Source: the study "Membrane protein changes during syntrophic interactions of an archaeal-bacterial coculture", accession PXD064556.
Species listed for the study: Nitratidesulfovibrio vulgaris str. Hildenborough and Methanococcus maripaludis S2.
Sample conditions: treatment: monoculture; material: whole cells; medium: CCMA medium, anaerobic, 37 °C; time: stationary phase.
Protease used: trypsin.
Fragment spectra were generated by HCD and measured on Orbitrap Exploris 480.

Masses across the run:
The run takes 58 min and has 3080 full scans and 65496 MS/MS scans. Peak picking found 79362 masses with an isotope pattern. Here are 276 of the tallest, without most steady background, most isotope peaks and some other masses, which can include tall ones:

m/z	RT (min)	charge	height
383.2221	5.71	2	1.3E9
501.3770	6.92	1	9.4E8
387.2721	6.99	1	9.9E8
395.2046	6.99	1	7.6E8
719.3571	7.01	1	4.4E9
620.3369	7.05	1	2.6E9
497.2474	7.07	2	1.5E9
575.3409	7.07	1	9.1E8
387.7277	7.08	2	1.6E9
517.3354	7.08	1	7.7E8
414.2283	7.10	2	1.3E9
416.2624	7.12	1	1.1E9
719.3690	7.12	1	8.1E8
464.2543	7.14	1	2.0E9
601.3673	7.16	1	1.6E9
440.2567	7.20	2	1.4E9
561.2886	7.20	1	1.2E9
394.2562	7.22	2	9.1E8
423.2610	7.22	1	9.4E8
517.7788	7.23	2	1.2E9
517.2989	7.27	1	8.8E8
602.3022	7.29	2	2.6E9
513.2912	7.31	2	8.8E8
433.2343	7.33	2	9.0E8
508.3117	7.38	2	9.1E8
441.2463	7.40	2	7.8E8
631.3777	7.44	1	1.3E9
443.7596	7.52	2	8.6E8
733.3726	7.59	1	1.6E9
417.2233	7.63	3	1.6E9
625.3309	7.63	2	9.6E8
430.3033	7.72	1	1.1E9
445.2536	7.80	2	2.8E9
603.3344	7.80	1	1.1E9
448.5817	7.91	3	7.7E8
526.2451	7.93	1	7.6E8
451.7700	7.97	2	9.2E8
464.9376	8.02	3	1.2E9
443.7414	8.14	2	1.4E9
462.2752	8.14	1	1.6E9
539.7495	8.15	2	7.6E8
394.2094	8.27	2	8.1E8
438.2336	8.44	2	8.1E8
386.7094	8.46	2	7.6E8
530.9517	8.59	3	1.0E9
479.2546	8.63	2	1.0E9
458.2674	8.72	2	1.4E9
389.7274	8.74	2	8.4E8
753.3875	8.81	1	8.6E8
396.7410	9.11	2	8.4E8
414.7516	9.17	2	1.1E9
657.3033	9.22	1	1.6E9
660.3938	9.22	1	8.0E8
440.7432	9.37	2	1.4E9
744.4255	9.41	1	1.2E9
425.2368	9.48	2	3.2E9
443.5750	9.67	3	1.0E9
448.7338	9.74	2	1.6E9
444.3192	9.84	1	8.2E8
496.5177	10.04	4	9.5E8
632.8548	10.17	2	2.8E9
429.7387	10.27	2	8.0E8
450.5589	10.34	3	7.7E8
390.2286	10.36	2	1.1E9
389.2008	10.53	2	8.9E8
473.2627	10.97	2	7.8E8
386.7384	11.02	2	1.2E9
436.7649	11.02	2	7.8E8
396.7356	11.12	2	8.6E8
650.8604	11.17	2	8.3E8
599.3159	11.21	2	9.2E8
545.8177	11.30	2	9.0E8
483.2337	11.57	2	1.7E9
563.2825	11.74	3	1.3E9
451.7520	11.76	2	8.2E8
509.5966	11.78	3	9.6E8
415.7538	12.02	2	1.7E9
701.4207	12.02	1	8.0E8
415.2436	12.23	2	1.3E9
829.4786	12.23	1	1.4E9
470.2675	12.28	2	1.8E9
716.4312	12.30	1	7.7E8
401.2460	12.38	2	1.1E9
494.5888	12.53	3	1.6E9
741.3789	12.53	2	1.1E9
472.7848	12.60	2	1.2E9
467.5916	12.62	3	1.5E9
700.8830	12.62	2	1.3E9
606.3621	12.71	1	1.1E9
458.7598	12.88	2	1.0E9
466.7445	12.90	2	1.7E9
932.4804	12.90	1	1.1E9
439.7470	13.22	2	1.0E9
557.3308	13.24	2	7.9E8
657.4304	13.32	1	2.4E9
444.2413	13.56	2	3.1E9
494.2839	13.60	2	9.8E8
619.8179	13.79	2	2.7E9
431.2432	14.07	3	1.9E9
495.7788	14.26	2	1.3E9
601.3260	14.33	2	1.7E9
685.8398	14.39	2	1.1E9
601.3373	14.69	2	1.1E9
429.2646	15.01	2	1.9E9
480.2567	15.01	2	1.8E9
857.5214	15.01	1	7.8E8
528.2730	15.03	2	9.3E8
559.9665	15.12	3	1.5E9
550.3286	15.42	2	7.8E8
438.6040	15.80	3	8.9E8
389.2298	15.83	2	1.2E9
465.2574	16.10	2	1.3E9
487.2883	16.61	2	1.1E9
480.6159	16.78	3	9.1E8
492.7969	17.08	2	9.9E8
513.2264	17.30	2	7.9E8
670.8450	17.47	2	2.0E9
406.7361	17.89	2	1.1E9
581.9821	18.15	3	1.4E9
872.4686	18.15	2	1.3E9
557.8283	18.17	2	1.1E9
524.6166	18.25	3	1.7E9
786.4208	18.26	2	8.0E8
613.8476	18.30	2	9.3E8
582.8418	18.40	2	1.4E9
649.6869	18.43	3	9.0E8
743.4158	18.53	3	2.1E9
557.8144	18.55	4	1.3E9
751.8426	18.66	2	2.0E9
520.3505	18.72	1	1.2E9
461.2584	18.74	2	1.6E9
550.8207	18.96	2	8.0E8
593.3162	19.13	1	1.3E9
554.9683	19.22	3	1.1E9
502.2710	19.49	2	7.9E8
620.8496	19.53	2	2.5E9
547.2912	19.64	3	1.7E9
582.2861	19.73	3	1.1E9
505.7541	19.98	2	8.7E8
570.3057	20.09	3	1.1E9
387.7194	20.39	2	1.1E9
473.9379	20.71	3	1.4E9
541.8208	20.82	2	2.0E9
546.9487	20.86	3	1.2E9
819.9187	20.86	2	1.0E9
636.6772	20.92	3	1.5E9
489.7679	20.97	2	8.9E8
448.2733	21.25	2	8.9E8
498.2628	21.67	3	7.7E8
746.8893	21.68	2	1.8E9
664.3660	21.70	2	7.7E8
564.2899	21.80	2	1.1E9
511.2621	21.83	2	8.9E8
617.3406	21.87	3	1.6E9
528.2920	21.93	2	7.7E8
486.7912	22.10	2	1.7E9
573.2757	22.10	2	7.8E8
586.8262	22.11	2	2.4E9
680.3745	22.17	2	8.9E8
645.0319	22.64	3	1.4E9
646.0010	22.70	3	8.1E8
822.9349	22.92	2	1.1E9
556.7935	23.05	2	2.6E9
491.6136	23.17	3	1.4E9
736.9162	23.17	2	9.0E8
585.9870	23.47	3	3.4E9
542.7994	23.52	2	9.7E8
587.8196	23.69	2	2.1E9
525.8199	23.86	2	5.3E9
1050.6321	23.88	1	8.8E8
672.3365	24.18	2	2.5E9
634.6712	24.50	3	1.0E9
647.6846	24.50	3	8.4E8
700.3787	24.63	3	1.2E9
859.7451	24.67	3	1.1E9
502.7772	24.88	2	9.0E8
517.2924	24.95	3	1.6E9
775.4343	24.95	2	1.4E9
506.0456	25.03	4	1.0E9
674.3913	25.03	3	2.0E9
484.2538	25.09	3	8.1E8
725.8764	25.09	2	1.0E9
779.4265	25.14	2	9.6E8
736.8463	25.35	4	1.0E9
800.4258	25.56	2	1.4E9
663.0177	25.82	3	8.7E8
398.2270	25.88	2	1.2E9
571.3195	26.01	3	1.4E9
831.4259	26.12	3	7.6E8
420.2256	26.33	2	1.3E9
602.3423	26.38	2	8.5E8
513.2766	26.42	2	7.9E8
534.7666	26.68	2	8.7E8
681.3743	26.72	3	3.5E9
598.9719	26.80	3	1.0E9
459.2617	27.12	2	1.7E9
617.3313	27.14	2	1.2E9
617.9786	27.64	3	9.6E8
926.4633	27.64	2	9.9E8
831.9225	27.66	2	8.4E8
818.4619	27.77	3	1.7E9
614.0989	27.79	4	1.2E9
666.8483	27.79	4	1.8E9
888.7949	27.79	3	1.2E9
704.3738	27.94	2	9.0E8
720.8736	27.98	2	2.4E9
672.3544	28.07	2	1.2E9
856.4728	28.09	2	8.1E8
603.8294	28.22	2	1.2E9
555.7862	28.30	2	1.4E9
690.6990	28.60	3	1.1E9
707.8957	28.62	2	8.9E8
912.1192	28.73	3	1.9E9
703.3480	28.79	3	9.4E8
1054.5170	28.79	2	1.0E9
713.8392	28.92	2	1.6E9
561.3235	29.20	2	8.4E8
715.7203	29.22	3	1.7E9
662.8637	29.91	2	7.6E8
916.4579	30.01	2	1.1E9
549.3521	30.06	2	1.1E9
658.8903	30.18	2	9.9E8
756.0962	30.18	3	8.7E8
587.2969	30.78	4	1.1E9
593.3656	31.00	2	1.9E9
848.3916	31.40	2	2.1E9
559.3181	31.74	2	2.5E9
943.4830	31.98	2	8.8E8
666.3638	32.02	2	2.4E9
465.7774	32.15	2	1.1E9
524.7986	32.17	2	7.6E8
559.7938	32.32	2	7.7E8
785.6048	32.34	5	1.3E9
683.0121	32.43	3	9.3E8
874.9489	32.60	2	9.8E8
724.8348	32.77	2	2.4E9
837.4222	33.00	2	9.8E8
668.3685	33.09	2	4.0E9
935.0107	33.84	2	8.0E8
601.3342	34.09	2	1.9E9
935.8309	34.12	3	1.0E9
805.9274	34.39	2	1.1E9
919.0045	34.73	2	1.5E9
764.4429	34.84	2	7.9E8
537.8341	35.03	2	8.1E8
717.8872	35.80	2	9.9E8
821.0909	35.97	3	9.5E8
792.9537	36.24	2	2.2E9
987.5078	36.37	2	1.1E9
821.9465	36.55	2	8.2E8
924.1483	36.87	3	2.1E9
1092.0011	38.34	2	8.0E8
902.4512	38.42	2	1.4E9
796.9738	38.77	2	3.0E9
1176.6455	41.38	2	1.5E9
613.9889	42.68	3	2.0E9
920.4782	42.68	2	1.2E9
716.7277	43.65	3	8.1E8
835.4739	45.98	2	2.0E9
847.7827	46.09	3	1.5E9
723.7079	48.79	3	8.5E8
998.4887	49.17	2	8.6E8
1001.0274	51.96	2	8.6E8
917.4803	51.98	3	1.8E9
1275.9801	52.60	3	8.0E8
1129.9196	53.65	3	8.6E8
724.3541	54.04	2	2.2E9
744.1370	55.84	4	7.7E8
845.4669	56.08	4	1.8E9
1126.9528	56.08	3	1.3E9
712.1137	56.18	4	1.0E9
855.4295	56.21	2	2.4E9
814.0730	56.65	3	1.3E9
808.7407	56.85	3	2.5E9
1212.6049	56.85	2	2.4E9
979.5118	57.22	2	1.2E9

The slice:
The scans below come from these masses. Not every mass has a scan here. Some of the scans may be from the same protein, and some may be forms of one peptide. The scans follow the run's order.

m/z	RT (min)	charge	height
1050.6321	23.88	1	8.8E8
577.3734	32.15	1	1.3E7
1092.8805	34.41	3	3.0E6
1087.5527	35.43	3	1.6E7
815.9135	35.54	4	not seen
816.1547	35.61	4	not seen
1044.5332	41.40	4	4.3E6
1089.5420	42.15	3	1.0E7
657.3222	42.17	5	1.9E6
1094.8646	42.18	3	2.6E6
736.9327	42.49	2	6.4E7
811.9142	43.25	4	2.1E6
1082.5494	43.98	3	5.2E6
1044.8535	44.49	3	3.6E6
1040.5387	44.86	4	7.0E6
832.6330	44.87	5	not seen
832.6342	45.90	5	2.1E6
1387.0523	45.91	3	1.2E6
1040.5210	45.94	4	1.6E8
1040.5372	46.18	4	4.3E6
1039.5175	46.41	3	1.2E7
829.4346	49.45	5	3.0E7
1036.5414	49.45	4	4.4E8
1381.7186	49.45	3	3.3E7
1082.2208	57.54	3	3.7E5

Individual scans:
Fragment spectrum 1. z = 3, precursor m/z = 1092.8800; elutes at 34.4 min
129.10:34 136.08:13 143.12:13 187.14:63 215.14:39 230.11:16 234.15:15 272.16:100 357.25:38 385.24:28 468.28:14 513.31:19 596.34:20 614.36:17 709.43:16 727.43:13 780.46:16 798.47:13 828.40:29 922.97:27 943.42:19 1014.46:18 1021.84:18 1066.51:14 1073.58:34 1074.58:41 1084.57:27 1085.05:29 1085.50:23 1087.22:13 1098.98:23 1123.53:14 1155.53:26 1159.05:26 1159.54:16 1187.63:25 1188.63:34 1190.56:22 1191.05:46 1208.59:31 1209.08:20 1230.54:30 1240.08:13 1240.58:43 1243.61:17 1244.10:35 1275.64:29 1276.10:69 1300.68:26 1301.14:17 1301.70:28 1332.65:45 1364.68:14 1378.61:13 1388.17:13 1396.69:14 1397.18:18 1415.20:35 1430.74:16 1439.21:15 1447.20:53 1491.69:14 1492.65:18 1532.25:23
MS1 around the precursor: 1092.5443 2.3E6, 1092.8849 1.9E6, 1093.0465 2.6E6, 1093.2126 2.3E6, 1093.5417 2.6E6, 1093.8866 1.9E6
Putative IDs:
  TLGITQLAVAINKM(+15.99)DTVNFSEADYNEM(+15.99)KK (confidence 90%)
Source protein: Elongation factor 1-alpha (tuf, Q6LXI1)
Assignments:
* 129.10 = y1-H2O
* 136.08 = imm(Y)
* 187.14 = a2
* 215.14 = b2
* 272.16 = b3
* 357.25 = a4
* 385.24 = b4
* 468.28 = b5-H2O
* 596.34 = b6-H2O
* 614.36 = b6
* 709.43 = b7-H2O
* 727.43 = b7
* 780.46 = b8-H2O
* 798.47 = b8
* 828.40 = y6
* 943.42 = y7
* 1014.46 = y8
* 1087.22 = precursor-NH3+++
* 1190.56 = y20++
* 1230.54 = y10
* 1240.08 = y21++

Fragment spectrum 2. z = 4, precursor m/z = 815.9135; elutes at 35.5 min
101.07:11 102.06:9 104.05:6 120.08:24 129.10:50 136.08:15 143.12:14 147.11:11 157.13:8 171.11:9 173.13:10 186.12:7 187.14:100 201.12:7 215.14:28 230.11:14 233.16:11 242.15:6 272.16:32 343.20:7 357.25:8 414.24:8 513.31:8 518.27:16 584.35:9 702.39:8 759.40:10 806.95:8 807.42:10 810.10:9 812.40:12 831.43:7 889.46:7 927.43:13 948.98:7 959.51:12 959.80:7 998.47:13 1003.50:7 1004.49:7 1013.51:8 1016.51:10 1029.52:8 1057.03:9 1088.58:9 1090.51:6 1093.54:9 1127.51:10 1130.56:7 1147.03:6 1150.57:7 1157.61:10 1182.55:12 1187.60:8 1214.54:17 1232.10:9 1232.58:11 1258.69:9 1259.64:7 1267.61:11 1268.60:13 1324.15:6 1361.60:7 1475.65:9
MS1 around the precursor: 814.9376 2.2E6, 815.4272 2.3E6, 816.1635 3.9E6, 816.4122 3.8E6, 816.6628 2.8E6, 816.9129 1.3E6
Relative to scan 1, this peptide measures about 15.99 Da lighter. Recurring here: that scan's b2 and b3. Moved by the same mass, divided by the ion's charge: that scan's y6 to 812.40, y7 to 927.43, y8 to 998.47, y10 to 1214.54, y20++ to 1182.55.
Putative IDs:
  TLGITQLAVAINKM(+15.99)DTVNFSEADYNEMKK (confidence 99%)
Source protein: Elongation factor 1-alpha (tuf, Q6LXI1)
Assignments:
* 101.07 = imm(Q)
* 102.06 = imm(E)
* 104.05 = imm(M)
* 120.08 = imm(F)
* 129.10 = y1-H2O
* 136.08 = imm(Y)
* 143.12 = internal-LG-CO
* 147.11 = y1
* 171.11 = internal-LG
* 173.13 = internal-TV-CO
* 187.14 = a2
* 201.12 = internal-TV
* 215.14 = b2
* 230.11 = internal-TQ
* 242.15 = internal-QL
* 272.16 = b3
* 343.20 = internal-ITQ
* 414.24 = internal-TQLA
* 518.27 = y4-NH3
* 812.40 = y6
* 927.43 = y7
* 998.47 = y8
* 1127.51 = y9
* 1147.03 = y19++
* 1182.55 = y20++
* 1214.54 = y10
* 1267.61 = y22++
* 1324.15 = y23++
* 1361.60 = y11
* 1475.65 = y12

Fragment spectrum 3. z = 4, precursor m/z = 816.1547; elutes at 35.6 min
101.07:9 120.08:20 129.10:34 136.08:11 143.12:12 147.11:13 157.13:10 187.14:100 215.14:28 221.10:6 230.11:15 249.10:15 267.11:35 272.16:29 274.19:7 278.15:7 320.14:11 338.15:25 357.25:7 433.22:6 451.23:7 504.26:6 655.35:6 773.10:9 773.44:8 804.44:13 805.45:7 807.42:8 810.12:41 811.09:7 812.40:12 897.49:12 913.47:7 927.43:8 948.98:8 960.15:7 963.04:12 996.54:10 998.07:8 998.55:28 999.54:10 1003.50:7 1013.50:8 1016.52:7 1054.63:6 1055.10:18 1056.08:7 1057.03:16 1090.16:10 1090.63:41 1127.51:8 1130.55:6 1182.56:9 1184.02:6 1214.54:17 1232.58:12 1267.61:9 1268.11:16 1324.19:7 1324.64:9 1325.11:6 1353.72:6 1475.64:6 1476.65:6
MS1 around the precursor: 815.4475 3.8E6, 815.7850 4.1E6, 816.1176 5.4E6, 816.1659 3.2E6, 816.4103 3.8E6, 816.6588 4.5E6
Putative IDs:
  TLGITQLAVAIN(+0.98)KM(+15.99)DTVNFSEADYNEMKK (confidence 35%)
  TLGITQLAVAINKM(+15.99)DTVN(+0.98)FSEADYNEMKK (confidence 30%)
  TLGITQ(+0.98)LAVAINKM(+15.99)DTVNFSEADYNEMKK (confidence 5%)
The site of the modification is ambiguous.
Source protein: Elongation factor 1-alpha (tuf, Q6LXI1), if the peptide is right
Assignments, assuming the first:
* 101.07 = imm(Q)
* 120.08 = imm(F)
* 129.10 = y1-H2O
* 136.08 = imm(Y)
* 147.11 = y1
* 187.14 = a2
* 215.14 = b2
* 272.16 = b3
* 812.40 = y6
* 927.43 = y7
* 1127.51 = y9
* 1214.54 = y10
* 1232.58 = y21++
* 1268.11 = y22++
* 1324.64 = y23++
* 1475.64 = y12
* 1476.65 = y12 M+1

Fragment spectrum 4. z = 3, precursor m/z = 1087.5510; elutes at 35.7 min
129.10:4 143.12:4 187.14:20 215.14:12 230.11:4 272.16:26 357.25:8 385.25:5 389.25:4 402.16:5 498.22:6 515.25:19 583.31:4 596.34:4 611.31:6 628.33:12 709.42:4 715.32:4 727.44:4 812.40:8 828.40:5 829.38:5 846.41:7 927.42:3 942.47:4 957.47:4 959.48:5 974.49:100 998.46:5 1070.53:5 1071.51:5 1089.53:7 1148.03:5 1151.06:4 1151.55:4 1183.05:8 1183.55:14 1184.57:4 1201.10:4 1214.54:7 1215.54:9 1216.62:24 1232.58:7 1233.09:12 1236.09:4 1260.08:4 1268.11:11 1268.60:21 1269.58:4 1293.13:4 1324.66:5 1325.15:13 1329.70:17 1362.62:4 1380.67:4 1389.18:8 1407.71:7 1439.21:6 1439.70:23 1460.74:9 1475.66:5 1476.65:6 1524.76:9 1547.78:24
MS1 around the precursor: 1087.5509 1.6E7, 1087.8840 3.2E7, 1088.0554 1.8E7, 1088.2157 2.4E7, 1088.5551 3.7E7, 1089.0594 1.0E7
Same neutral mass as scan 2, at another charge and at about the same time. The peaks in common include that scan's b2, b3, y6, y7, y8, y10 and y12.
Putative IDs:
  TLGITQLAVAINKM(+15.99)DTVNFSEADYNEMKK (confidence 90%)
Source protein: Elongation factor 1-alpha (tuf, Q6LXI1)
Assignments:
* 129.10 = y1-H2O
* 187.14 = a2
* 215.14 = b2
* 272.16 = b3
* 357.25 = a4
* 385.25 = b4
* 596.34 = b6-H2O
* 709.42 = b7-H2O
* 727.44 = b7
* 812.40 = y6
* 829.38 = y14-H2O++
* 927.42 = y7
* 998.46 = y8
* 1214.54 = y10
* 1215.54 = y10 M+1
* 1216.62 = b23-NH3++
* 1475.66 = y12
Likely co-fragmented peptide: ITDANISMLELPTNSADLTR/2 at m/z 1088.06, with y3 389.25, b5 515.25, b6 628.33, b8 846.41, b9 959.48, y9 974.49, y12 1329.70, y13 1460.74, y14 1547.78

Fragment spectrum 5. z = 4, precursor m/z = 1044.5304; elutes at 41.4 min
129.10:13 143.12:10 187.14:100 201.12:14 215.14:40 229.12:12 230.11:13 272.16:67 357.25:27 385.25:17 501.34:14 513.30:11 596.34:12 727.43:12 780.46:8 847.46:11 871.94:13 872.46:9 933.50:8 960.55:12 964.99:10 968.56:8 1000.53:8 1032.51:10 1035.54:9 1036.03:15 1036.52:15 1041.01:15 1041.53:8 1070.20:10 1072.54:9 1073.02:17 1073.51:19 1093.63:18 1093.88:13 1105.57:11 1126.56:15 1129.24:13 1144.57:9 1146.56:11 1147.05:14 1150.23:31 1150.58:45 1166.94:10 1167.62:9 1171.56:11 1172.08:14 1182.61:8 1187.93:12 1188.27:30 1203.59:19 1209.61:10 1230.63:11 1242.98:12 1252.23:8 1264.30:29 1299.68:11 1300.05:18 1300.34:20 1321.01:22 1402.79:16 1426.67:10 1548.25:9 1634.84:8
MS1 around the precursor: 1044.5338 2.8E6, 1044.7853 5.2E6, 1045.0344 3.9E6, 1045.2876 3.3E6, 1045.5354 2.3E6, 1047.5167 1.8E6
Compared with scan 1, this peptide measures about 898.47 Da heavier. Shared peaks include that scan's b2, b3, b4 and b7.
Putative IDs:
  TLGITQLAVAINKMDTVNFSEADYNEM(+15.99)KKM(+15.99)LGDQLLK (confidence 90%)
Source protein: Elongation factor 1-alpha (tuf, Q6LXI1)
Assignments:
* 129.10 = y1-H2O
* 187.14 = y3++
* 201.12 = internal-TV
* 215.14 = b2
* 230.11 = internal-TQ
* 272.16 = b3
* 357.25 = a4
* 385.25 = b4
* 501.34 = y4
* 596.34 = b6-H2O
* 727.43 = b7
* 780.46 = b8-H2O
* 871.94 = y14++
* 933.50 = y8
* 964.99 = y16++
* 968.56 = b10
* 1073.02 = y18++
* 1126.56 = y29+++
* 1146.56 = y19++
* 1150.23 = y30+++
* 1150.58 = b22-H2O++
* 1187.93 = y31+++
* 1188.27 = y31+++ M+1
* 1203.59 = y20++
* 1230.63 = y32+++
* 1264.30 = y33+++
* 1321.01 = y35+++
* 1426.67 = y24++

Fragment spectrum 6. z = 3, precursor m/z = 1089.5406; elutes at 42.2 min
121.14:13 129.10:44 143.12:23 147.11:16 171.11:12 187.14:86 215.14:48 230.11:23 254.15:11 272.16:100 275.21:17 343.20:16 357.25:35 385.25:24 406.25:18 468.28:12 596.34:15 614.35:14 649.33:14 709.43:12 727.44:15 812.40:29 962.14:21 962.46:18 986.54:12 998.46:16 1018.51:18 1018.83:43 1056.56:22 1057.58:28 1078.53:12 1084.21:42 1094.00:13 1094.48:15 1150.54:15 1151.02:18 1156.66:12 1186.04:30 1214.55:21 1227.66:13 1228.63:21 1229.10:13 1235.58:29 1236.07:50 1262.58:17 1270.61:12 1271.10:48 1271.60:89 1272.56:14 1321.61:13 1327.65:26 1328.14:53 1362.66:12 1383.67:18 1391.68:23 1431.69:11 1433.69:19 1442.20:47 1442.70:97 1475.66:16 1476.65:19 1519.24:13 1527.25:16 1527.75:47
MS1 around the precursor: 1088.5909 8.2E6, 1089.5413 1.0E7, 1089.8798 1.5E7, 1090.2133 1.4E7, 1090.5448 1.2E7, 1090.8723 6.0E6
Putative IDs:
  TLGITQLAVAINKMDTVNFSEADYNEMKK with a sodium ion in place of a proton (+21.982 Da) (unlocalised) (confidence 40%)
Source protein: Elongation factor 1-alpha (tuf, Q6LXI1), if the peptide is right
Assignments:
* 129.10 = y1-H2O
* 147.11 = y1
* 187.14 = a2
* 215.14 = b2
* 254.15 = b3-H2O
* 272.16 = b3
* 275.21 = y2
* 343.20 = internal-ITQ
* 357.25 = a4
* 385.25 = b4
* 406.25 = y3
* 468.28 = b5-H2O
* 596.34 = b6-H2O
* 614.35 = b6
* 649.33 = y5
* 709.43 = b7-H2O
* 727.44 = b7
* 812.40 = y6
* 998.46 = y8
* 1214.55 = y10
* 1270.61 = y22++
* 1475.66 = y12
* 1476.65 = y12 M+1

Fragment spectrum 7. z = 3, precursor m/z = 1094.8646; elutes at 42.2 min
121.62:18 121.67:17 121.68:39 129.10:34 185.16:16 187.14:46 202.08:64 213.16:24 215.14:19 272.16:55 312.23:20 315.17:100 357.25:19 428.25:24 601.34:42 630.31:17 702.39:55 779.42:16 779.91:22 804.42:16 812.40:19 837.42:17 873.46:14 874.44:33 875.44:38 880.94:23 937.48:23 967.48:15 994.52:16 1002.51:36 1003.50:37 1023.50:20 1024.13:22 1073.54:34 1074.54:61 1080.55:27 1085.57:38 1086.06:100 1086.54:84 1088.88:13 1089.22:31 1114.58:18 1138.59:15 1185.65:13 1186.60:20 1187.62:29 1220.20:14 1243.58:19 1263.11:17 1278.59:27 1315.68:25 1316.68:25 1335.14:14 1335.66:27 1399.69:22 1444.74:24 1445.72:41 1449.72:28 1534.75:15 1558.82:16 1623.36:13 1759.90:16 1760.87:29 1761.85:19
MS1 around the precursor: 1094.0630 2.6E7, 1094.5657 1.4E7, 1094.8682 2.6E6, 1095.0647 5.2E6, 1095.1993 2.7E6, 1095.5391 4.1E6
Putative IDs:
  TLGITQLAVAINKMDTVNFSEADYNEMKK with a calcium ion in place of two protons (+37.947 Da) (unlocalised) (confidence 40%)
Source protein: Elongation factor 1-alpha (tuf, Q6LXI1), if the peptide is right
Assignments:
* 129.10 = y1-H2O
* 187.14 = a2
* 215.14 = b2
* 272.16 = b3
* 804.42 = b15++
* 812.40 = y6
* 1088.88 = precursor-H2O+++
* 1089.22 = precursor-NH3+++
* 1278.59 = y22++
* 1335.14 = y23++
* 1534.75 = y27++

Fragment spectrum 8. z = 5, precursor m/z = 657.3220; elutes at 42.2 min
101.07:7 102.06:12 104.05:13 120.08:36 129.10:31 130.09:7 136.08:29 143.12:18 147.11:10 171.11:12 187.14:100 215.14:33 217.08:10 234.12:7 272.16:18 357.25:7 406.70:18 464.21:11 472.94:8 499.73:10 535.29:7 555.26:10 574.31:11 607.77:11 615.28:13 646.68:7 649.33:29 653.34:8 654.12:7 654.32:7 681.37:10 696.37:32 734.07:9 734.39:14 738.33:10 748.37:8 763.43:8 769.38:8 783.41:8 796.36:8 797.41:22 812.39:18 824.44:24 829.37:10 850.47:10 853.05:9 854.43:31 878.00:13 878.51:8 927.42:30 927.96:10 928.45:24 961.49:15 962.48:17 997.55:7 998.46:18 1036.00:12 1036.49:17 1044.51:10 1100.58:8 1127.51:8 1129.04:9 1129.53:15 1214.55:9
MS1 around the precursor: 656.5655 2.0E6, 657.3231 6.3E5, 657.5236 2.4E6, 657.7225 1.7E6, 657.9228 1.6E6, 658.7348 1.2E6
Putative IDs:
  TLGITQLAVAINKMDTVNFSEADYNEMKK, carrying a calcium ion in place of two protons (+37.947 Da) at an undetermined site (confidence 40%)
Source protein: Elongation factor 1-alpha (tuf, Q6LXI1), if the peptide is right
Assignments:
* 101.07 = imm(Q)
* 102.06 = imm(E)
* 104.05 = imm(M)
* 120.08 = imm(F)
* 129.10 = y1-H2O
* 130.09 = y1-NH3
* 136.08 = imm(Y)
* 143.12 = internal-LG-CO
* 147.11 = y1
* 171.11 = internal-LG
* 187.14 = a2
* 215.14 = b2
* 217.08 = internal-SE
* 272.16 = b3
* 406.70 = y6++
* 464.21 = y7++
* 499.73 = y8++
* 535.29 = y4
* 555.26 = y9-H2O++
* 607.77 = y10++
* 649.33 = y5
* 738.33 = y12++
* 812.39 = y6
* 829.37 = y14-H2O++
* 927.42 = y7
* 961.49 = b18++
* 998.46 = y8
* 1127.51 = y9
* 1214.55 = y10

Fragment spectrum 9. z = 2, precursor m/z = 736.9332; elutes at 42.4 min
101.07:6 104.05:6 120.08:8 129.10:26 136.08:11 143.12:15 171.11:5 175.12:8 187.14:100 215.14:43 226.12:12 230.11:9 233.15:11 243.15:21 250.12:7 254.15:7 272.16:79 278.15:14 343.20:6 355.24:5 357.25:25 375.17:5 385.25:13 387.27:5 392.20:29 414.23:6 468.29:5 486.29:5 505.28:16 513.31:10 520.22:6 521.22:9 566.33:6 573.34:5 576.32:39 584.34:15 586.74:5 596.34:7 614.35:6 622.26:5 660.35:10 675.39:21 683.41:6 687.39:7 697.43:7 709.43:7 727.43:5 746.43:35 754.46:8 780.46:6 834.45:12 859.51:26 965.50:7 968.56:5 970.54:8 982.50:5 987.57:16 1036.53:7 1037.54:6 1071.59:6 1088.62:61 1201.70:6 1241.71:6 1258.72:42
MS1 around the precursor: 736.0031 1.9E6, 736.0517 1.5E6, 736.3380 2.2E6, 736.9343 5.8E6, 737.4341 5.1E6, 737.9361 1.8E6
Compared with scan 4, this peptide measures about 1787.78 Da lighter. The peaks in common include scan 4's b2, b3, b4 and b7.
Putative IDs:
  TLGITQLAVAINKM (confidence 99%)
Source protein: Elongation factor 1-alpha (tuf, Q6LXI1)
Assignments:
* 101.07 = imm(Q)
* 104.05 = imm(M)
* 143.12 = internal-LG-CO
* 171.11 = internal-LG
* 187.14 = a2
* 215.14 = b2
* 230.11 = internal-TQ
* 243.15 = internal-NK
* 254.15 = b3-H2O
* 272.16 = b3
* 278.15 = y2
* 343.20 = internal-ITQ
* 355.24 = internal-LAVA
* 357.25 = a4
* 375.17 = y3-NH3
* 385.25 = b4
* 392.20 = y3
* 414.23 = internal-TQLA
* 468.29 = b5-H2O
* 486.29 = b5
* 505.28 = y4
* 576.32 = y5
* 596.34 = b6-H2O
* 614.35 = b6
* 675.39 = y6
* 709.43 = b7-H2O
* 727.43 = b7
* 746.43 = y7
* 780.46 = b8-H2O
* 859.51 = y8
* 970.54 = y9-NH3
* 987.57 = y9
* 1071.59 = y10-NH3
* 1088.62 = y10
* 1201.70 = y11
* 1241.71 = y12-NH3
* 1258.72 = y12

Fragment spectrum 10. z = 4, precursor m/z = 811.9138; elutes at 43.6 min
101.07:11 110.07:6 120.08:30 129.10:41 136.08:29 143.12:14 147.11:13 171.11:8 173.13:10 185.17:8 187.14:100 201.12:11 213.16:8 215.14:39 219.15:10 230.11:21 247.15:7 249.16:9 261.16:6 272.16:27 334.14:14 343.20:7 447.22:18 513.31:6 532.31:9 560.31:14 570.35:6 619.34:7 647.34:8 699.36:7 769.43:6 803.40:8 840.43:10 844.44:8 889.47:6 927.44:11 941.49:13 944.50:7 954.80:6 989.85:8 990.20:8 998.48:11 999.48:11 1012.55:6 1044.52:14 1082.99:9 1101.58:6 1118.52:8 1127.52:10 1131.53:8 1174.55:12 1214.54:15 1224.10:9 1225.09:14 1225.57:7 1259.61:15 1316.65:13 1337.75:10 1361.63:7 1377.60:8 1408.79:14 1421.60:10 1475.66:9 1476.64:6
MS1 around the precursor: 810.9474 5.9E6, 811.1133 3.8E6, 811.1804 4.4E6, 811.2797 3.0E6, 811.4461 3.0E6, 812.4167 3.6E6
Against scan 2, the neutral mass is about 16.00 Da lighter. Recurring here: that scan's b3, y1, y7, y8, y9, y10, y11 and y12. Shifted by that mass, divided by the ion's charge: that scan's y20++ to 1174.55, y22++ to 1259.61.
Putative IDs:
  TLGITQLAVAINKMDTVNFSEADYNEMKK (confidence 90%)
Source protein: Elongation factor 1-alpha (tuf, Q6LXI1)
Assignments:
* 101.07 = imm(Q)
* 120.08 = imm(F)
* 129.10 = y1-H2O
* 136.08 = imm(Y)
* 143.12 = internal-LG-CO
* 147.11 = y1
* 171.11 = internal-LG
* 173.13 = internal-TV-CO
* 187.14 = a2
* 201.12 = internal-TV
* 215.14 = b2
* 230.11 = internal-TQ
* 272.16 = b3
* 343.20 = internal-ITQ
* 927.44 = y7
* 998.48 = y8
* 999.48 = y8 M+1
* 1127.52 = y9
* 1174.55 = y20++
* 1214.54 = y10
* 1224.10 = y21++
* 1259.61 = y22++
* 1361.63 = y11
* 1475.66 = y12

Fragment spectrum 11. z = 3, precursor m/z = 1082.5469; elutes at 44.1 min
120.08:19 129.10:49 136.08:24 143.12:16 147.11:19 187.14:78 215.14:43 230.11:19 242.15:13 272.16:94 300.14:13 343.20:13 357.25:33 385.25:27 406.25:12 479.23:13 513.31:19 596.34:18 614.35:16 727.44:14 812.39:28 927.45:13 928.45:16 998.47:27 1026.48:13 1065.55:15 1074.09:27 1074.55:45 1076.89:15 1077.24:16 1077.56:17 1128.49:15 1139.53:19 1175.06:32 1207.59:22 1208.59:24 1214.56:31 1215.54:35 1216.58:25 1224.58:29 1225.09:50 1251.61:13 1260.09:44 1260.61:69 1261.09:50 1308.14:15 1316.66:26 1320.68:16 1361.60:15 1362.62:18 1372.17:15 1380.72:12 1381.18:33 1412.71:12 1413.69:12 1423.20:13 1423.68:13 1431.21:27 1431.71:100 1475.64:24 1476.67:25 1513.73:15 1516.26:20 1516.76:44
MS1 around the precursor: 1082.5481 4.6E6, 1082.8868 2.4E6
Relative to scan 10, the neutral mass is about 0.99 Da heavier. The peaks in common include that scan's b2, b3, y1, y8, y10 and y12. Shifted by that mass, divided by the ion's charge: that scan's y20++ to 1175.06, y21++ to 1224.58, y22++ to 1260.09.
Putative IDs:
  TLGITQLAVAIN(+0.98)KMDTVNFSEADYNEMKK (confidence 75%)
  TLGITQLAVAINKMDTVN(+0.98)FSEADYNEMKK (confidence 15%)
The site of the modification is ambiguous.
Source protein: Elongation factor 1-alpha (tuf, Q6LXI1)
Assignments, assuming the first:
* 120.08 = imm(F)
* 129.10 = y1-H2O
* 136.08 = imm(Y)
* 147.11 = y1
* 187.14 = a2
* 215.14 = b2
* 230.11 = internal-TQ
* 242.15 = internal-QL
* 272.16 = b3
* 343.20 = internal-ITQ
* 357.25 = a4
* 385.25 = b4
* 406.25 = y3
* 596.34 = b6-H2O
* 614.35 = b6
* 727.44 = b7
* 812.39 = y6
* 998.47 = y8
* 1139.53 = y19++
* 1175.06 = y20++
* 1208.59 = b23-H2O++
* 1214.56 = y10
* 1224.58 = y21++
* 1225.09 = y21++ M+1
* 1260.09 = y22++
* 1308.14 = y23-NH3++
* 1361.60 = y11
* 1372.17 = y24-NH3++
* 1431.21 = y25++
* 1475.64 = y12
* 1516.26 = y27++
* 1516.76 = y27++ M+1

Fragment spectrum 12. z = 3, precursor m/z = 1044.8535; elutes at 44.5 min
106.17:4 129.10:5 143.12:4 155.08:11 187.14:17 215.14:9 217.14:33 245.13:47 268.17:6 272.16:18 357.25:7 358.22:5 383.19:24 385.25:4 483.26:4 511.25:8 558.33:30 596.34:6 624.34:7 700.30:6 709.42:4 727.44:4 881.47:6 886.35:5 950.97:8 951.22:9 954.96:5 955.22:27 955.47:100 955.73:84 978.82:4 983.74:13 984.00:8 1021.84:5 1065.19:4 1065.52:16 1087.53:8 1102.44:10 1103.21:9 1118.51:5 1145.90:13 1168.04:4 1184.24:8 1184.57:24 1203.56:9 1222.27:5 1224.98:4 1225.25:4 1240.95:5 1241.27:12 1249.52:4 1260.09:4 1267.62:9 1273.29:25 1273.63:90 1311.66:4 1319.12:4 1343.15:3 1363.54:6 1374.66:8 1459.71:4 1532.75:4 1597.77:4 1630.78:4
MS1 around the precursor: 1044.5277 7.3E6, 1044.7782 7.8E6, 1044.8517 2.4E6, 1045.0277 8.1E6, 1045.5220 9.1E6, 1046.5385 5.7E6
Against scan 2, this peptide measures about 128.09 Da lighter. Recurring here: scan 2's b2 and b3. Moved by the same mass, divided by the ion's charge: that scan's y20++ to 1118.51 (y19++ here), y22++ to 1203.56 (y21++ here), y23++ to 1260.09 (y22++ here).
Putative IDs:
  TLGITQLAVAINKMDTVNFSEADYNEM(+15.99)K (confidence 90%)
Source protein: Elongation factor 1-alpha (tuf, Q6LXI1)
Assignments:
* 129.10 = y1-H2O
* 187.14 = a2
* 215.14 = b2
* 272.16 = b3
* 357.25 = a4
* 385.25 = b4
* 596.34 = b6-H2O
* 700.30 = y5
* 709.42 = b7-H2O
* 727.44 = b7
* 886.35 = y7
* 1102.44 = y9
* 1118.51 = y19++
* 1168.04 = y20++
* 1203.56 = y21++
* 1249.52 = y10
* 1260.09 = y22++
* 1363.54 = y11
* 1374.66 = y24++
* 1459.71 = y26++

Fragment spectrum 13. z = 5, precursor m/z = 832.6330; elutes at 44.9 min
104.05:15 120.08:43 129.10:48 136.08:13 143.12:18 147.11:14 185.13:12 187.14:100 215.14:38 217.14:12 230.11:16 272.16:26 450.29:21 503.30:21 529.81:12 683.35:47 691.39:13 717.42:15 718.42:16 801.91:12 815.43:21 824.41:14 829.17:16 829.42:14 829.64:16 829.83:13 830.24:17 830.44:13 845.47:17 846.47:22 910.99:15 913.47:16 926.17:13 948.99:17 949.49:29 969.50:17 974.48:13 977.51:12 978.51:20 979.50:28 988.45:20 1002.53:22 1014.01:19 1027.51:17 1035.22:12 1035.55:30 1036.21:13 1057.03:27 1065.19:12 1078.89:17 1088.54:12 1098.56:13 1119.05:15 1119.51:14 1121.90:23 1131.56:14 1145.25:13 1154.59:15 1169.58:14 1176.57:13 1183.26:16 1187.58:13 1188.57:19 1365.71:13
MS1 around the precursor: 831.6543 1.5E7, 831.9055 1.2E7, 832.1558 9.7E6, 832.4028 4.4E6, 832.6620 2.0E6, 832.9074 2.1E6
Relative to scan 5, this peptide measures about 15.96 Da lighter. The peaks in common include that scan's b2, b3 and y3++.
Putative IDs:
  TLGITQLAVAINKM(+15.99)DTVNFSEADYNEMKKMLGDQLLK (confidence 60%)
Source protein: Elongation factor 1-alpha (tuf, Q6LXI1), if the peptide is right
Assignments:
* 104.05 = imm(M)
* 120.08 = imm(F)
* 129.10 = y1-H2O
* 136.08 = imm(Y)
* 147.11 = y1
* 187.14 = y3++
* 215.14 = b2
* 272.16 = b3
* 913.47 = y15++
* 948.99 = y16++
* 949.49 = y16++ M+1
* 1057.03 = y18++
* 1187.58 = y20++

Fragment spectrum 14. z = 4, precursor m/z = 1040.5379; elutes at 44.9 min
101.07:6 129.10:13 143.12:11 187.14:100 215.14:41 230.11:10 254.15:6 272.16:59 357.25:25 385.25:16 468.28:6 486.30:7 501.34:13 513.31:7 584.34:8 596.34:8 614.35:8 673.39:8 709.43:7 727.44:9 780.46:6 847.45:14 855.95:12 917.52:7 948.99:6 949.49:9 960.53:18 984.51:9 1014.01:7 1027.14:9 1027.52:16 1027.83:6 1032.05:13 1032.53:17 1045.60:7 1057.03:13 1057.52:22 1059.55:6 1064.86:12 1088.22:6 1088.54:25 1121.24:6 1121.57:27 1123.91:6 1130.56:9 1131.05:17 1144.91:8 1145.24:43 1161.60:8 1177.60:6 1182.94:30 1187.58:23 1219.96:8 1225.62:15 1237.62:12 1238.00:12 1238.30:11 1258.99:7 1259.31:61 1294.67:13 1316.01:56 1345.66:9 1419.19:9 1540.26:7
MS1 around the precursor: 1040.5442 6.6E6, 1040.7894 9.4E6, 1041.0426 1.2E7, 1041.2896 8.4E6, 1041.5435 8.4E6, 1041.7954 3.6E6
Against scan 5, the neutral mass is about 15.97 Da lighter. The peaks in common include scan 5's b2, b3, b4, b7, y3++ and y4. Moved by the same mass, divided by the ion's charge: scan 5's y8 to 917.52, y29+++ to 1121.24, y30+++ to 1144.91, y33+++ to 1258.99.
Putative IDs:
  TLGITQLAVAINKM(+15.99)DTVNFSEADYNEMKKMLGDQLLK (confidence 99%)
Source protein: Elongation factor 1-alpha (tuf, Q6LXI1)
Assignments:
* 101.07 = imm(Q)
* 129.10 = y1-H2O
* 187.14 = y3++
* 215.14 = b2
* 230.11 = internal-TQ
* 254.15 = b3-H2O
* 272.16 = b3
* 357.25 = a4
* 385.25 = b4
* 468.28 = b5-H2O
* 486.30 = b5
* 501.34 = y4
* 596.34 = b6-H2O
* 614.35 = b6
* 673.39 = y6
* 709.43 = b7-H2O
* 727.44 = b7
* 780.46 = b8-H2O
* 847.45 = y14-NH3++
* 855.95 = y14++
* 917.52 = y8
* 948.99 = y16++
* 949.49 = y16++ M+1
* 1045.60 = y9
* 1057.03 = y18++
* 1057.52 = y18++ M+1
* 1088.22 = y28+++
* 1121.24 = y29+++
* 1121.57 = y19-H2O++
* 1130.56 = y19++
* 1131.05 = y19++ M+1
* 1144.91 = y30+++
* 1187.58 = y20++
* 1258.99 = y33+++
* 1419.19 = b26-H2O++

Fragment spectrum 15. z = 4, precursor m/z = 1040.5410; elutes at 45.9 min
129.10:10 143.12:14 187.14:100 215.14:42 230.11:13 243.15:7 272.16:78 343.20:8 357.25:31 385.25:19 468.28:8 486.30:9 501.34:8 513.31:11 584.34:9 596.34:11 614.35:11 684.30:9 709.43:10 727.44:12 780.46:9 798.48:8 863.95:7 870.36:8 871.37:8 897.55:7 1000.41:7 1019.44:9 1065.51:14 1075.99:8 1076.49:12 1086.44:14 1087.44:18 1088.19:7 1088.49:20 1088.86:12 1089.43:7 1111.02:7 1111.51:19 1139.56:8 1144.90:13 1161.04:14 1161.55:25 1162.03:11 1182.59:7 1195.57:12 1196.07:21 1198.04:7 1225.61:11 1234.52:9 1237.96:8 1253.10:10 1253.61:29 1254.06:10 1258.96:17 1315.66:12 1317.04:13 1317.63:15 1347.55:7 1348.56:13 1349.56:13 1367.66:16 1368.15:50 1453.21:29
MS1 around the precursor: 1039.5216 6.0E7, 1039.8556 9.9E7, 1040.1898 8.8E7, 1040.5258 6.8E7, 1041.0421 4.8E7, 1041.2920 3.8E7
Putative IDs:
  TLGITQLAVAINKMDTVNFSEADYNEMKKM(+15.99)LGDQLLK (confidence 45%)
  TLGITQLAVAINKMDTVNFSEADYNEM(+15.99)KKMLGDQLLK (confidence 40%)
The site of the modification is ambiguous.
Source protein: Elongation factor 1-alpha (tuf, Q6LXI1)
Assignments, assuming the first:
* 129.10 = y1-H2O
* 187.14 = y3++
* 215.14 = b2
* 230.11 = internal-TQ
* 243.15 = internal-NK
* 272.16 = b3
* 343.20 = internal-ITQ
* 357.25 = a4
* 385.25 = b4
* 468.28 = b5-H2O
* 486.30 = b5
* 501.34 = y4
* 596.34 = b6-H2O
* 614.35 = b6
* 709.43 = b7-H2O
* 727.44 = b7
* 780.46 = b8-H2O
* 798.48 = b8
* 863.95 = y14++
* 897.55 = b9
* 1088.19 = y28+++
* 1144.90 = y30+++
* 1182.59 = y31+++
* 1195.57 = y20++
* 1196.07 = y20++ M+1
* 1258.96 = y33+++
* 1315.66 = y35+++

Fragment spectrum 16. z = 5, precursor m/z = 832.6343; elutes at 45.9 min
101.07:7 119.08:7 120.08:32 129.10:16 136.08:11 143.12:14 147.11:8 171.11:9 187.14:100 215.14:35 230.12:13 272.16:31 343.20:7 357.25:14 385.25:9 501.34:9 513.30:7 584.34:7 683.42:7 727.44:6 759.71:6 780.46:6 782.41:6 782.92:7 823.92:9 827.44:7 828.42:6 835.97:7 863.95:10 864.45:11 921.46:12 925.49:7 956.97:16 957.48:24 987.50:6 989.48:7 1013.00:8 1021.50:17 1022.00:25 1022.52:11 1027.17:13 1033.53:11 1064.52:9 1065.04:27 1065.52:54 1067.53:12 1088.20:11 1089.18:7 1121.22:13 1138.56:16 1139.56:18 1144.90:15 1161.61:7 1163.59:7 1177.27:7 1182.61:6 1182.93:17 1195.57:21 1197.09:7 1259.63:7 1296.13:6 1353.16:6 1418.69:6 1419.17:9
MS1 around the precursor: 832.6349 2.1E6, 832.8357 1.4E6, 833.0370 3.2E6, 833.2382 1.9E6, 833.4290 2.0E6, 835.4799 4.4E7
Same neutral mass as scan 14, in a different charge state. A modification may sit on another residue here, which would move the fragments between the two sites. Recurring here: that scan's b3, b4, b7, y3++, y4, y28+++, y29+++ and y30+++.
Putative IDs:
  TLGITQLAVAINKMDTVNFSEADYNEMKKM(+15.99)LGDQLLK (confidence 55%)
  TLGITQLAVAINKMDTVNFSEADYNEM(+15.99)KKMLGDQLLK (confidence 45%)
The site of the modification is ambiguous.
Source protein: Elongation factor 1-alpha (tuf, Q6LXI1)
Assignments, assuming the first:
* 101.07 = imm(Q)
* 120.08 = imm(F)
* 129.10 = y1-H2O
* 136.08 = imm(Y)
* 143.12 = internal-LG-CO
* 147.11 = y1
* 171.11 = internal-LG
* 187.14 = y3++
* 215.14 = b2
* 230.12 = internal-TQ
* 272.16 = b3
* 343.20 = internal-ITQ
* 357.25 = a4
* 385.25 = b4
* 501.34 = y4
* 727.44 = b7
* 780.46 = b8-H2O
* 782.41 = y13++
* 782.92 = y13++ M+1
* 827.44 = b16-NH3++
* 835.97 = b16++
* 863.95 = y14++
* 864.45 = y14++ M+1
* 921.46 = y15++
* 956.97 = y16++
* 1013.00 = y17-NH3++
* 1021.50 = y17++
* 1022.00 = y17++ M+1
* 1033.53 = b28+++
* 1064.52 = y27+++
* 1088.20 = y28+++
* 1121.22 = y29+++
* 1138.56 = y19++
* 1144.90 = y30+++
* 1182.61 = y31+++
* 1182.93 = y31+++ M+1
* 1195.57 = y20++
* 1353.16 = y23++
* 1418.69 = y24++

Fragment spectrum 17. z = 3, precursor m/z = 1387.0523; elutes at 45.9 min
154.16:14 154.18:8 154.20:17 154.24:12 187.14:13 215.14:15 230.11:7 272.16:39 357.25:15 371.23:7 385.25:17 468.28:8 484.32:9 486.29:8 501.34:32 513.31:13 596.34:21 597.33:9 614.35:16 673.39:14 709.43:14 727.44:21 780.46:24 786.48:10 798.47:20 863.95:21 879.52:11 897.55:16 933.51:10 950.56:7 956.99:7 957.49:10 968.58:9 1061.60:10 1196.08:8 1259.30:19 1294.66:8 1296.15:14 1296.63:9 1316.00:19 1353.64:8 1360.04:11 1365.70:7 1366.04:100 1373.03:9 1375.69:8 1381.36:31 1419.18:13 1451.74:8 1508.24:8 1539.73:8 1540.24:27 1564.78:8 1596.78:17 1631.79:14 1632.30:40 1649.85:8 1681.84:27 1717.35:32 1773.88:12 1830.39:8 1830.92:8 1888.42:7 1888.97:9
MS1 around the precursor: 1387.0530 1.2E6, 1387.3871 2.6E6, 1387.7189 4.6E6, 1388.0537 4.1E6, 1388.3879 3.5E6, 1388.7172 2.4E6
Same neutral mass as scan 14, at another charge. A modification may sit on another residue here, which would move the fragments between the two sites. The peaks in common include scan 14's b3, b4, b5, b6, b7, y3++, y4 and y6.
Putative IDs:
  TLGITQLAVAINKMDTVNFSEADYNEMKKM(+15.99)LGDQLLK (confidence 99%)
Source protein: Elongation factor 1-alpha (tuf, Q6LXI1)
Assignments:
* 187.14 = y3++
* 215.14 = b2
* 230.11 = internal-TQ
* 272.16 = b3
* 357.25 = a4
* 385.25 = b4
* 468.28 = b5-H2O
* 484.32 = y4-NH3
* 486.29 = b5
* 501.34 = y4
* 596.34 = b6-H2O
* 597.33 = b6-NH3
* 614.35 = b6
* 673.39 = y6
* 709.43 = b7-H2O
* 727.44 = b7
* 780.46 = b8-H2O
* 786.48 = y7
* 798.47 = b8
* 863.95 = y14++
* 879.52 = b9-H2O
* 897.55 = b9
* 933.51 = y8
* 950.56 = b10-H2O
* 956.99 = y16++
* 957.49 = y16++ M+1
* 968.58 = b10
* 1061.60 = y9
* 1381.36 = precursor-NH3+++
* 1539.73 = y26++
* 1540.24 = y26++ M+1
* 1631.79 = y28++
* 1632.30 = y28++ M+1

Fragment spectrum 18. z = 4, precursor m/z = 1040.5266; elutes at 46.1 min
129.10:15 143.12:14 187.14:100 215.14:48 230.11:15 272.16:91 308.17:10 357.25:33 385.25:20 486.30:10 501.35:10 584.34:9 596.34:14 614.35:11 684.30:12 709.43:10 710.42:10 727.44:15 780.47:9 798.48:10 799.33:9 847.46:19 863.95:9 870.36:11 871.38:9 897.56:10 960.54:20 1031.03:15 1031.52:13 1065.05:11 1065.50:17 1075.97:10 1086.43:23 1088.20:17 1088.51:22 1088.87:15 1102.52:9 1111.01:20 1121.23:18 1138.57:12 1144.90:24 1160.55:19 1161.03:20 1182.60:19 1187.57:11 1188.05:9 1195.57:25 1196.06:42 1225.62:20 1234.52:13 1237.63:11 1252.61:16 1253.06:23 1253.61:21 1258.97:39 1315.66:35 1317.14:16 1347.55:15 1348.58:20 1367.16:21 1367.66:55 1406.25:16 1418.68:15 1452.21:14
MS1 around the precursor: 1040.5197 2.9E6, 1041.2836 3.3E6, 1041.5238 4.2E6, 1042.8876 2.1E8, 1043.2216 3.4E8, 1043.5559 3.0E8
Same precursor as scan 14. A modification may sit on another residue here, which would move the fragments between the two sites. Shared peaks include scan 14's b6, b7, y3++, y4, y28+++, y29+++, y30+++ and y33+++.
Putative IDs:
  TLGITQLAVAINKMDTVNFSEADYNEMKKM(+15.99)LGDQLLK (confidence 50%)
  TLGITQLAVAINKMDTVNFSEADYNEM(+15.99)KKMLGDQLLK (confidence 40%)
The site of the modification is ambiguous.
Source protein: Elongation factor 1-alpha (tuf, Q6LXI1)
Assignments, assuming the first:
* 129.10 = y1-H2O
* 187.14 = y3++
* 215.14 = b2
* 230.11 = internal-TQ
* 272.16 = b3
* 357.25 = a4
* 385.25 = b4
* 486.30 = b5
* 501.35 = y4
* 596.34 = b6-H2O
* 614.35 = b6
* 709.43 = b7-H2O
* 710.42 = b7-NH3
* 727.44 = b7
* 780.47 = b8-H2O
* 798.48 = b8
* 863.95 = y14++
* 1088.20 = y28+++
* 1121.23 = y29+++
* 1138.57 = y19++
* 1144.90 = y30+++
* 1182.60 = y31+++
* 1195.57 = y20++
* 1196.06 = y20++ M+1
* 1258.97 = y33+++
* 1315.66 = y35+++
* 1418.68 = y24++

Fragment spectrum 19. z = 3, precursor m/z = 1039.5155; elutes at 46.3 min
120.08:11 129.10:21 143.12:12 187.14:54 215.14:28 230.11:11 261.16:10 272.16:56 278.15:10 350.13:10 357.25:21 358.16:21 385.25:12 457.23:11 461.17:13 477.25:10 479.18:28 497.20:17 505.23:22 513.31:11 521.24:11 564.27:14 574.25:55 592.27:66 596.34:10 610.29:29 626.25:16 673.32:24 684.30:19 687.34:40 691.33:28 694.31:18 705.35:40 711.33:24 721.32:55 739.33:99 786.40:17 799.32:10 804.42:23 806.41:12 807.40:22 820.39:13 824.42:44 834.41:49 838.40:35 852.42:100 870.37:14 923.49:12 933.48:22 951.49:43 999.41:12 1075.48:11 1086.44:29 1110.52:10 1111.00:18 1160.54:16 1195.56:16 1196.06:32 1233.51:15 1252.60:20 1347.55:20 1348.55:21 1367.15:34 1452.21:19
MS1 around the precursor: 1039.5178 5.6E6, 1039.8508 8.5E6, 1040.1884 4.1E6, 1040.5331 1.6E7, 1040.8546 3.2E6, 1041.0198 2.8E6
Against scan 12, the neutral mass is about 16.01 Da lighter. Recurring here: scan 12's b2, b3 and b4. Shifted by that mass, divided by the ion's charge: scan 12's y9 to 1086.44, y10 to 1233.51, y11 to 1347.55, y19++ to 1110.52, y21++ to 1195.56.
Putative IDs:
  TLGITQLAVAINKMDTVNFSEADYNEMK (confidence 99%)
Source protein: Elongation factor 1-alpha (tuf, Q6LXI1)
Assignments:
* 120.08 = imm(F)
* 129.10 = y1-H2O
* 187.14 = a2
* 215.14 = b2
* 272.16 = b3
* 278.15 = y2
* 350.13 = internal-ADY
* 357.25 = a4
* 385.25 = b4
* 479.18 = internal-EADY
* 521.24 = y4
* 596.34 = b6-H2O
* 684.30 = y5
* 799.32 = y6
* 870.37 = y7
* 999.41 = y8
* 1086.44 = y9
* 1110.52 = y19++
* 1195.56 = y21++
* 1196.06 = y21++ M+1
* 1233.51 = y10
* 1347.55 = y11
* 1348.55 = y11 M+1

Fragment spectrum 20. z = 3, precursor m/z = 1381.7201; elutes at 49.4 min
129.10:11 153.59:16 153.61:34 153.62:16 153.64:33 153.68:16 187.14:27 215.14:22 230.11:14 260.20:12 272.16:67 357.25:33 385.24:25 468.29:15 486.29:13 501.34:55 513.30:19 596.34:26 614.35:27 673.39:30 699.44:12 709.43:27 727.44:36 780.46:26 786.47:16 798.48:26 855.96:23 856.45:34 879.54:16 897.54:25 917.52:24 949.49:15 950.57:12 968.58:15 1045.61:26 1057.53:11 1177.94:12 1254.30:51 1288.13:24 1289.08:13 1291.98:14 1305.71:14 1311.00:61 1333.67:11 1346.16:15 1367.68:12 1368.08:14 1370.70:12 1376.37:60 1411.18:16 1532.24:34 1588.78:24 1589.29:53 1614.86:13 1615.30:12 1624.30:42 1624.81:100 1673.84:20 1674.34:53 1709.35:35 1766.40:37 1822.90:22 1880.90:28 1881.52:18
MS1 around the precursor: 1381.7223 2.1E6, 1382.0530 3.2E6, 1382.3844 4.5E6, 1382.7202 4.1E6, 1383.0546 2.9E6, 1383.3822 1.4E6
Against scan 14, this peptide measures about 15.98 Da lighter. The peaks in common include scan 14's b6, b7, y3++, y4, y6, y8, y9 and y14++.
Putative IDs:
  TLGITQLAVAINKMDTVNFSEADYNEMKKMLGDQLLK (confidence 90%)
Source protein: Elongation factor 1-alpha (tuf, Q6LXI1)
Assignments:
* 129.10 = y1-H2O
* 187.14 = y3++
* 215.14 = b2
* 260.20 = y2
* 272.16 = b3
* 357.25 = a4
* 385.24 = b4
* 468.29 = b5-H2O
* 486.29 = b5
* 501.34 = y4
* 596.34 = b6-H2O
* 614.35 = b6
* 673.39 = y6
* 699.44 = a7
* 709.43 = b7-H2O
* 727.44 = b7
* 780.46 = b8-H2O
* 786.47 = y7
* 798.48 = b8
* 855.96 = y14++
* 856.45 = y14++ M+1
* 879.54 = b9-H2O
* 897.54 = b9
* 917.52 = y8
* 950.57 = b10-H2O
* 968.58 = b10
* 1045.61 = y9
* 1411.18 = b26-H2O++
* 1615.30 = y28-NH3++

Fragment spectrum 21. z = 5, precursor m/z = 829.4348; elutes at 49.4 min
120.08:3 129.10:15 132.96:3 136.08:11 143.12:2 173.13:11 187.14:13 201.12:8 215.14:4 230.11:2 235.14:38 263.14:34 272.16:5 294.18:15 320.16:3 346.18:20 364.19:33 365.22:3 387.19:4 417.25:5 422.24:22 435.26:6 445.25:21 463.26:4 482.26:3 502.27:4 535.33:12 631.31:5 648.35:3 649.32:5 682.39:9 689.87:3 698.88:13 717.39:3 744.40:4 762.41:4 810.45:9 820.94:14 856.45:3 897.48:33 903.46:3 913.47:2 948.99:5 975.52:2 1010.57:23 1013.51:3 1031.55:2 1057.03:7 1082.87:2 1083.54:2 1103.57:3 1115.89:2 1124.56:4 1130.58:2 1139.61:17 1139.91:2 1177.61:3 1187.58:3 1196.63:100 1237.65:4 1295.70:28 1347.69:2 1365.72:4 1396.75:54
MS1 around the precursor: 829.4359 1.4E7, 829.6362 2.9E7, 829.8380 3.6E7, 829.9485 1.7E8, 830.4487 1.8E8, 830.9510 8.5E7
Same neutral mass as scan 20, in a different charge state and at about the same time. The peaks in common include scan 20's b2, b3 and y3++.
Putative IDs:
  TLGITQLAVAINKMDTVNFSEADYNEMKKMLGDQLLK (confidence 90%)
Source protein: Elongation factor 1-alpha (tuf, Q6LXI1)
Assignments:
* 120.08 = imm(F)
* 129.10 = y1-H2O
* 136.08 = imm(Y)
* 187.14 = y3++
* 215.14 = b2
* 272.16 = b3
* 717.39 = y12++
* 913.47 = y15++
* 948.99 = y16++
* 1013.51 = y17++
* 1057.03 = y18++
* 1082.87 = y28+++
* 1115.89 = y29+++
* 1187.58 = y20++
Likely co-fragmented peptide: YVTVGELSQFLGAKF/2 at m/z 829.95, with b2 263.14, y2 294.18, b3 364.19, y3 365.22, y4 422.24, b4 463.26, y5 535.33, b6 649.32, y6 682.39, y7 810.45, y8 897.48, y9 1010.57, b10 1124.56, y10 1139.61, y11 1196.63, b11 1237.65, y12 1295.70, b13 1365.72, y13 1396.75

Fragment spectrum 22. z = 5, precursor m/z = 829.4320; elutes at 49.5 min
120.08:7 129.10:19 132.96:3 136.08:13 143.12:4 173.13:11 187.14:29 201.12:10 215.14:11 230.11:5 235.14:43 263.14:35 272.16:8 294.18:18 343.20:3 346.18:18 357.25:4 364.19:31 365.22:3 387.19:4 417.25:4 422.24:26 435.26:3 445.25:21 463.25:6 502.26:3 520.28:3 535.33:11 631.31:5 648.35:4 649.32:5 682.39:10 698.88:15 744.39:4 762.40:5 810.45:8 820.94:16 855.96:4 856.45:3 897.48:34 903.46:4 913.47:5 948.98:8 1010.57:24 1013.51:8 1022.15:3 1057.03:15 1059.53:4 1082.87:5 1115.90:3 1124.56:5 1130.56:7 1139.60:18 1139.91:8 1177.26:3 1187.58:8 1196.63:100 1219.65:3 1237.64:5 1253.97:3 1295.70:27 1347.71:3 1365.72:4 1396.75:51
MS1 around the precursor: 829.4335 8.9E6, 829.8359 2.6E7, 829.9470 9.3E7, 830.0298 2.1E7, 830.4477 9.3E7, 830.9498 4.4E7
Same precursor as scan 21 and at about the same time. The peaks in common include that scan's y3++, y15++, y16++, y17++, y18++, y20++, y28+++ and y29+++.
Putative IDs:
  TLGITQLAVAINKMDTVNFSEADYNEMKKMLGDQLLK (confidence 90%)
Source protein: Elongation factor 1-alpha (tuf, Q6LXI1)
Assignments:
* 120.08 = imm(F)
* 129.10 = y1-H2O
* 136.08 = imm(Y)
* 187.14 = y3++
* 215.14 = b2
* 272.16 = b3
* 855.96 = y14++
* 913.47 = y15++
* 948.98 = y16++
* 1013.51 = y17++
* 1057.03 = y18++
* 1082.87 = y28+++
* 1115.90 = y29+++
* 1130.56 = y19++
* 1177.26 = y31+++
* 1187.58 = y20++
Likely co-fragmented peptide: YVTVGELSQFLGAKF/2 at m/z 829.95, with b2 263.14, y2 294.18, b3 364.19, y3 365.22, y4 422.24, b5 520.28, y5 535.33, b6 649.32, y6 682.39, b7 762.40, y7 810.45, y8 897.48, y9 1010.57, b10 1124.56, y11 1196.63, b11 1237.64, y12 1295.70, b13 1365.72, y13 1396.75

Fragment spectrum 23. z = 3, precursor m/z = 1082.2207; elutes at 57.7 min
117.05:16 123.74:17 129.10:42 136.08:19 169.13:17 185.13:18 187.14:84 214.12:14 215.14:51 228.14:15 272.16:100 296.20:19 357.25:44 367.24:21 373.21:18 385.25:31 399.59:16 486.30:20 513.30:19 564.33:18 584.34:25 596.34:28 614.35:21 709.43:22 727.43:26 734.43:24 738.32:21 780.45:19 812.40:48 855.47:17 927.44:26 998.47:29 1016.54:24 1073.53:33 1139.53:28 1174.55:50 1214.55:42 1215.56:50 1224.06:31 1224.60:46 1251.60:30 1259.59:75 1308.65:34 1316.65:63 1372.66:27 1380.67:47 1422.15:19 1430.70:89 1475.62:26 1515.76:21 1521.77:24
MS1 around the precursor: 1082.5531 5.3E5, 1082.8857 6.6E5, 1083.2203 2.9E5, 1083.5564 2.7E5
The same neutral mass as scan 10, at another charge, but 14 min later. The peaks in common include scan 10's b2, b3, y7, y8, y10, y20++ and y22++.
Putative IDs:
  TLGITQLAVAINKMDTVNFSEADYNEMKK (confidence 90%)
Source protein: Elongation factor 1-alpha (tuf, Q6LXI1)
Assignments:
* 129.10 = y1-H2O
* 136.08 = imm(Y)
* 185.13 = internal-LA
* 187.14 = a2
* 214.12 = internal-VN
* 215.14 = b2
* 272.16 = b3
* 357.25 = a4
* 367.24 = b4-H2O
* 385.25 = b4
* 486.30 = b5
* 596.34 = b6-H2O
* 614.35 = b6
* 709.43 = b7-H2O
* 727.43 = b7
* 738.32 = y12++
* 780.45 = b8-H2O
* 812.40 = y6
* 927.44 = y7
* 998.47 = y8
* 1174.55 = y20++
* 1214.55 = y10
* 1215.56 = y21-NH3++
* 1224.06 = y21++
* 1259.59 = y22++
* 1430.70 = y25++
* 1475.62 = y12
* 1515.76 = y27++

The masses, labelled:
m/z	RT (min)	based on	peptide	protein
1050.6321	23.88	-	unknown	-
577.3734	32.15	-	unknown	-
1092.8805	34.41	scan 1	TLGITQLAVAINKM(+15.99)DTVNFSEADYNEM(+15.99)KK	tuf
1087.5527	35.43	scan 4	TLGITQLAVAINKM(+15.99)DTVNFSEADYNEMKK	tuf
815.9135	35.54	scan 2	TLGITQLAVAINKM(+15.99)DTVNFSEADYNEMKK	tuf
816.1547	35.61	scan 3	TLGITQLAVAIN(+0.98)KM(+15.99)DTVNFSEADYNEMKK (only a guess)	tuf, if the peptide is right
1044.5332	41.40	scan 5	TLGITQLAVAINKMDTVNFSEADYNEM(+15.99)KKM(+15.99)LGDQLLK	tuf
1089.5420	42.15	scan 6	TLGITQLAVAINKMDTVNFSEADYNEMKK plus a sodium ion in place of a proton (+21.982 Da), site not determined (only a guess)	tuf, if the peptide is right
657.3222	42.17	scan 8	TLGITQLAVAINKMDTVNFSEADYNEMKK with a calcium ion in place of two protons (+37.947 Da) (unlocalised) (only a guess)	tuf, if the peptide is right
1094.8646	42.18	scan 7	TLGITQLAVAINKMDTVNFSEADYNEMKK with a calcium ion in place of two protons (+37.947 Da) (unlocalised) (only a guess)	tuf, if the peptide is right
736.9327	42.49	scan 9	TLGITQLAVAINKM	tuf
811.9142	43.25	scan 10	TLGITQLAVAINKMDTVNFSEADYNEMKK	tuf
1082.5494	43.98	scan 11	TLGITQLAVAIN(+0.98)KMDTVNFSEADYNEMKK (site uncertain)	tuf
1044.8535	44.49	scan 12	TLGITQLAVAINKMDTVNFSEADYNEM(+15.99)K	tuf
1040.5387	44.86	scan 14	TLGITQLAVAINKM(+15.99)DTVNFSEADYNEMKKMLGDQLLK	tuf
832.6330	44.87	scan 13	TLGITQLAVAINKM(+15.99)DTVNFSEADYNEMKKMLGDQLLK (uncertain)	tuf, if the peptide is right
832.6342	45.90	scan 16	TLGITQLAVAINKMDTVNFSEADYNEMKKM(+15.99)LGDQLLK (site uncertain)	tuf
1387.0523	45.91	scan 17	TLGITQLAVAINKMDTVNFSEADYNEMKKM(+15.99)LGDQLLK	tuf
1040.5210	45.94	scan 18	TLGITQLAVAINKMDTVNFSEADYNEMKKM(+15.99)LGDQLLK (site uncertain)	tuf
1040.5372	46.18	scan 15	TLGITQLAVAINKMDTVNFSEADYNEMKKM(+15.99)LGDQLLK (site uncertain)	tuf
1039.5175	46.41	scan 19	TLGITQLAVAINKMDTVNFSEADYNEMK	tuf
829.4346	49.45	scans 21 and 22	TLGITQLAVAINKMDTVNFSEADYNEMKKMLGDQLLK	tuf
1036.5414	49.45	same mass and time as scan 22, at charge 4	TLGITQLAVAINKMDTVNFSEADYNEMKKMLGDQLLK	tuf
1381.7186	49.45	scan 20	TLGITQLAVAINKMDTVNFSEADYNEMKKMLGDQLLK	tuf
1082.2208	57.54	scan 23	TLGITQLAVAINKMDTVNFSEADYNEMKK	tuf

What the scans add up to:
- Scans 1, 2, 4, 5, 9, 10, 11, 12, 14, 15, 16, 17, 18, 19, 20, 21, 22 and 23: 4 peptides of Elongation factor 1-alpha (tuf, Q6LXI1). These scans cover residues 138-174 of its 428 residues. Scans 3, 6, 7, 8 and 13 may belong here too.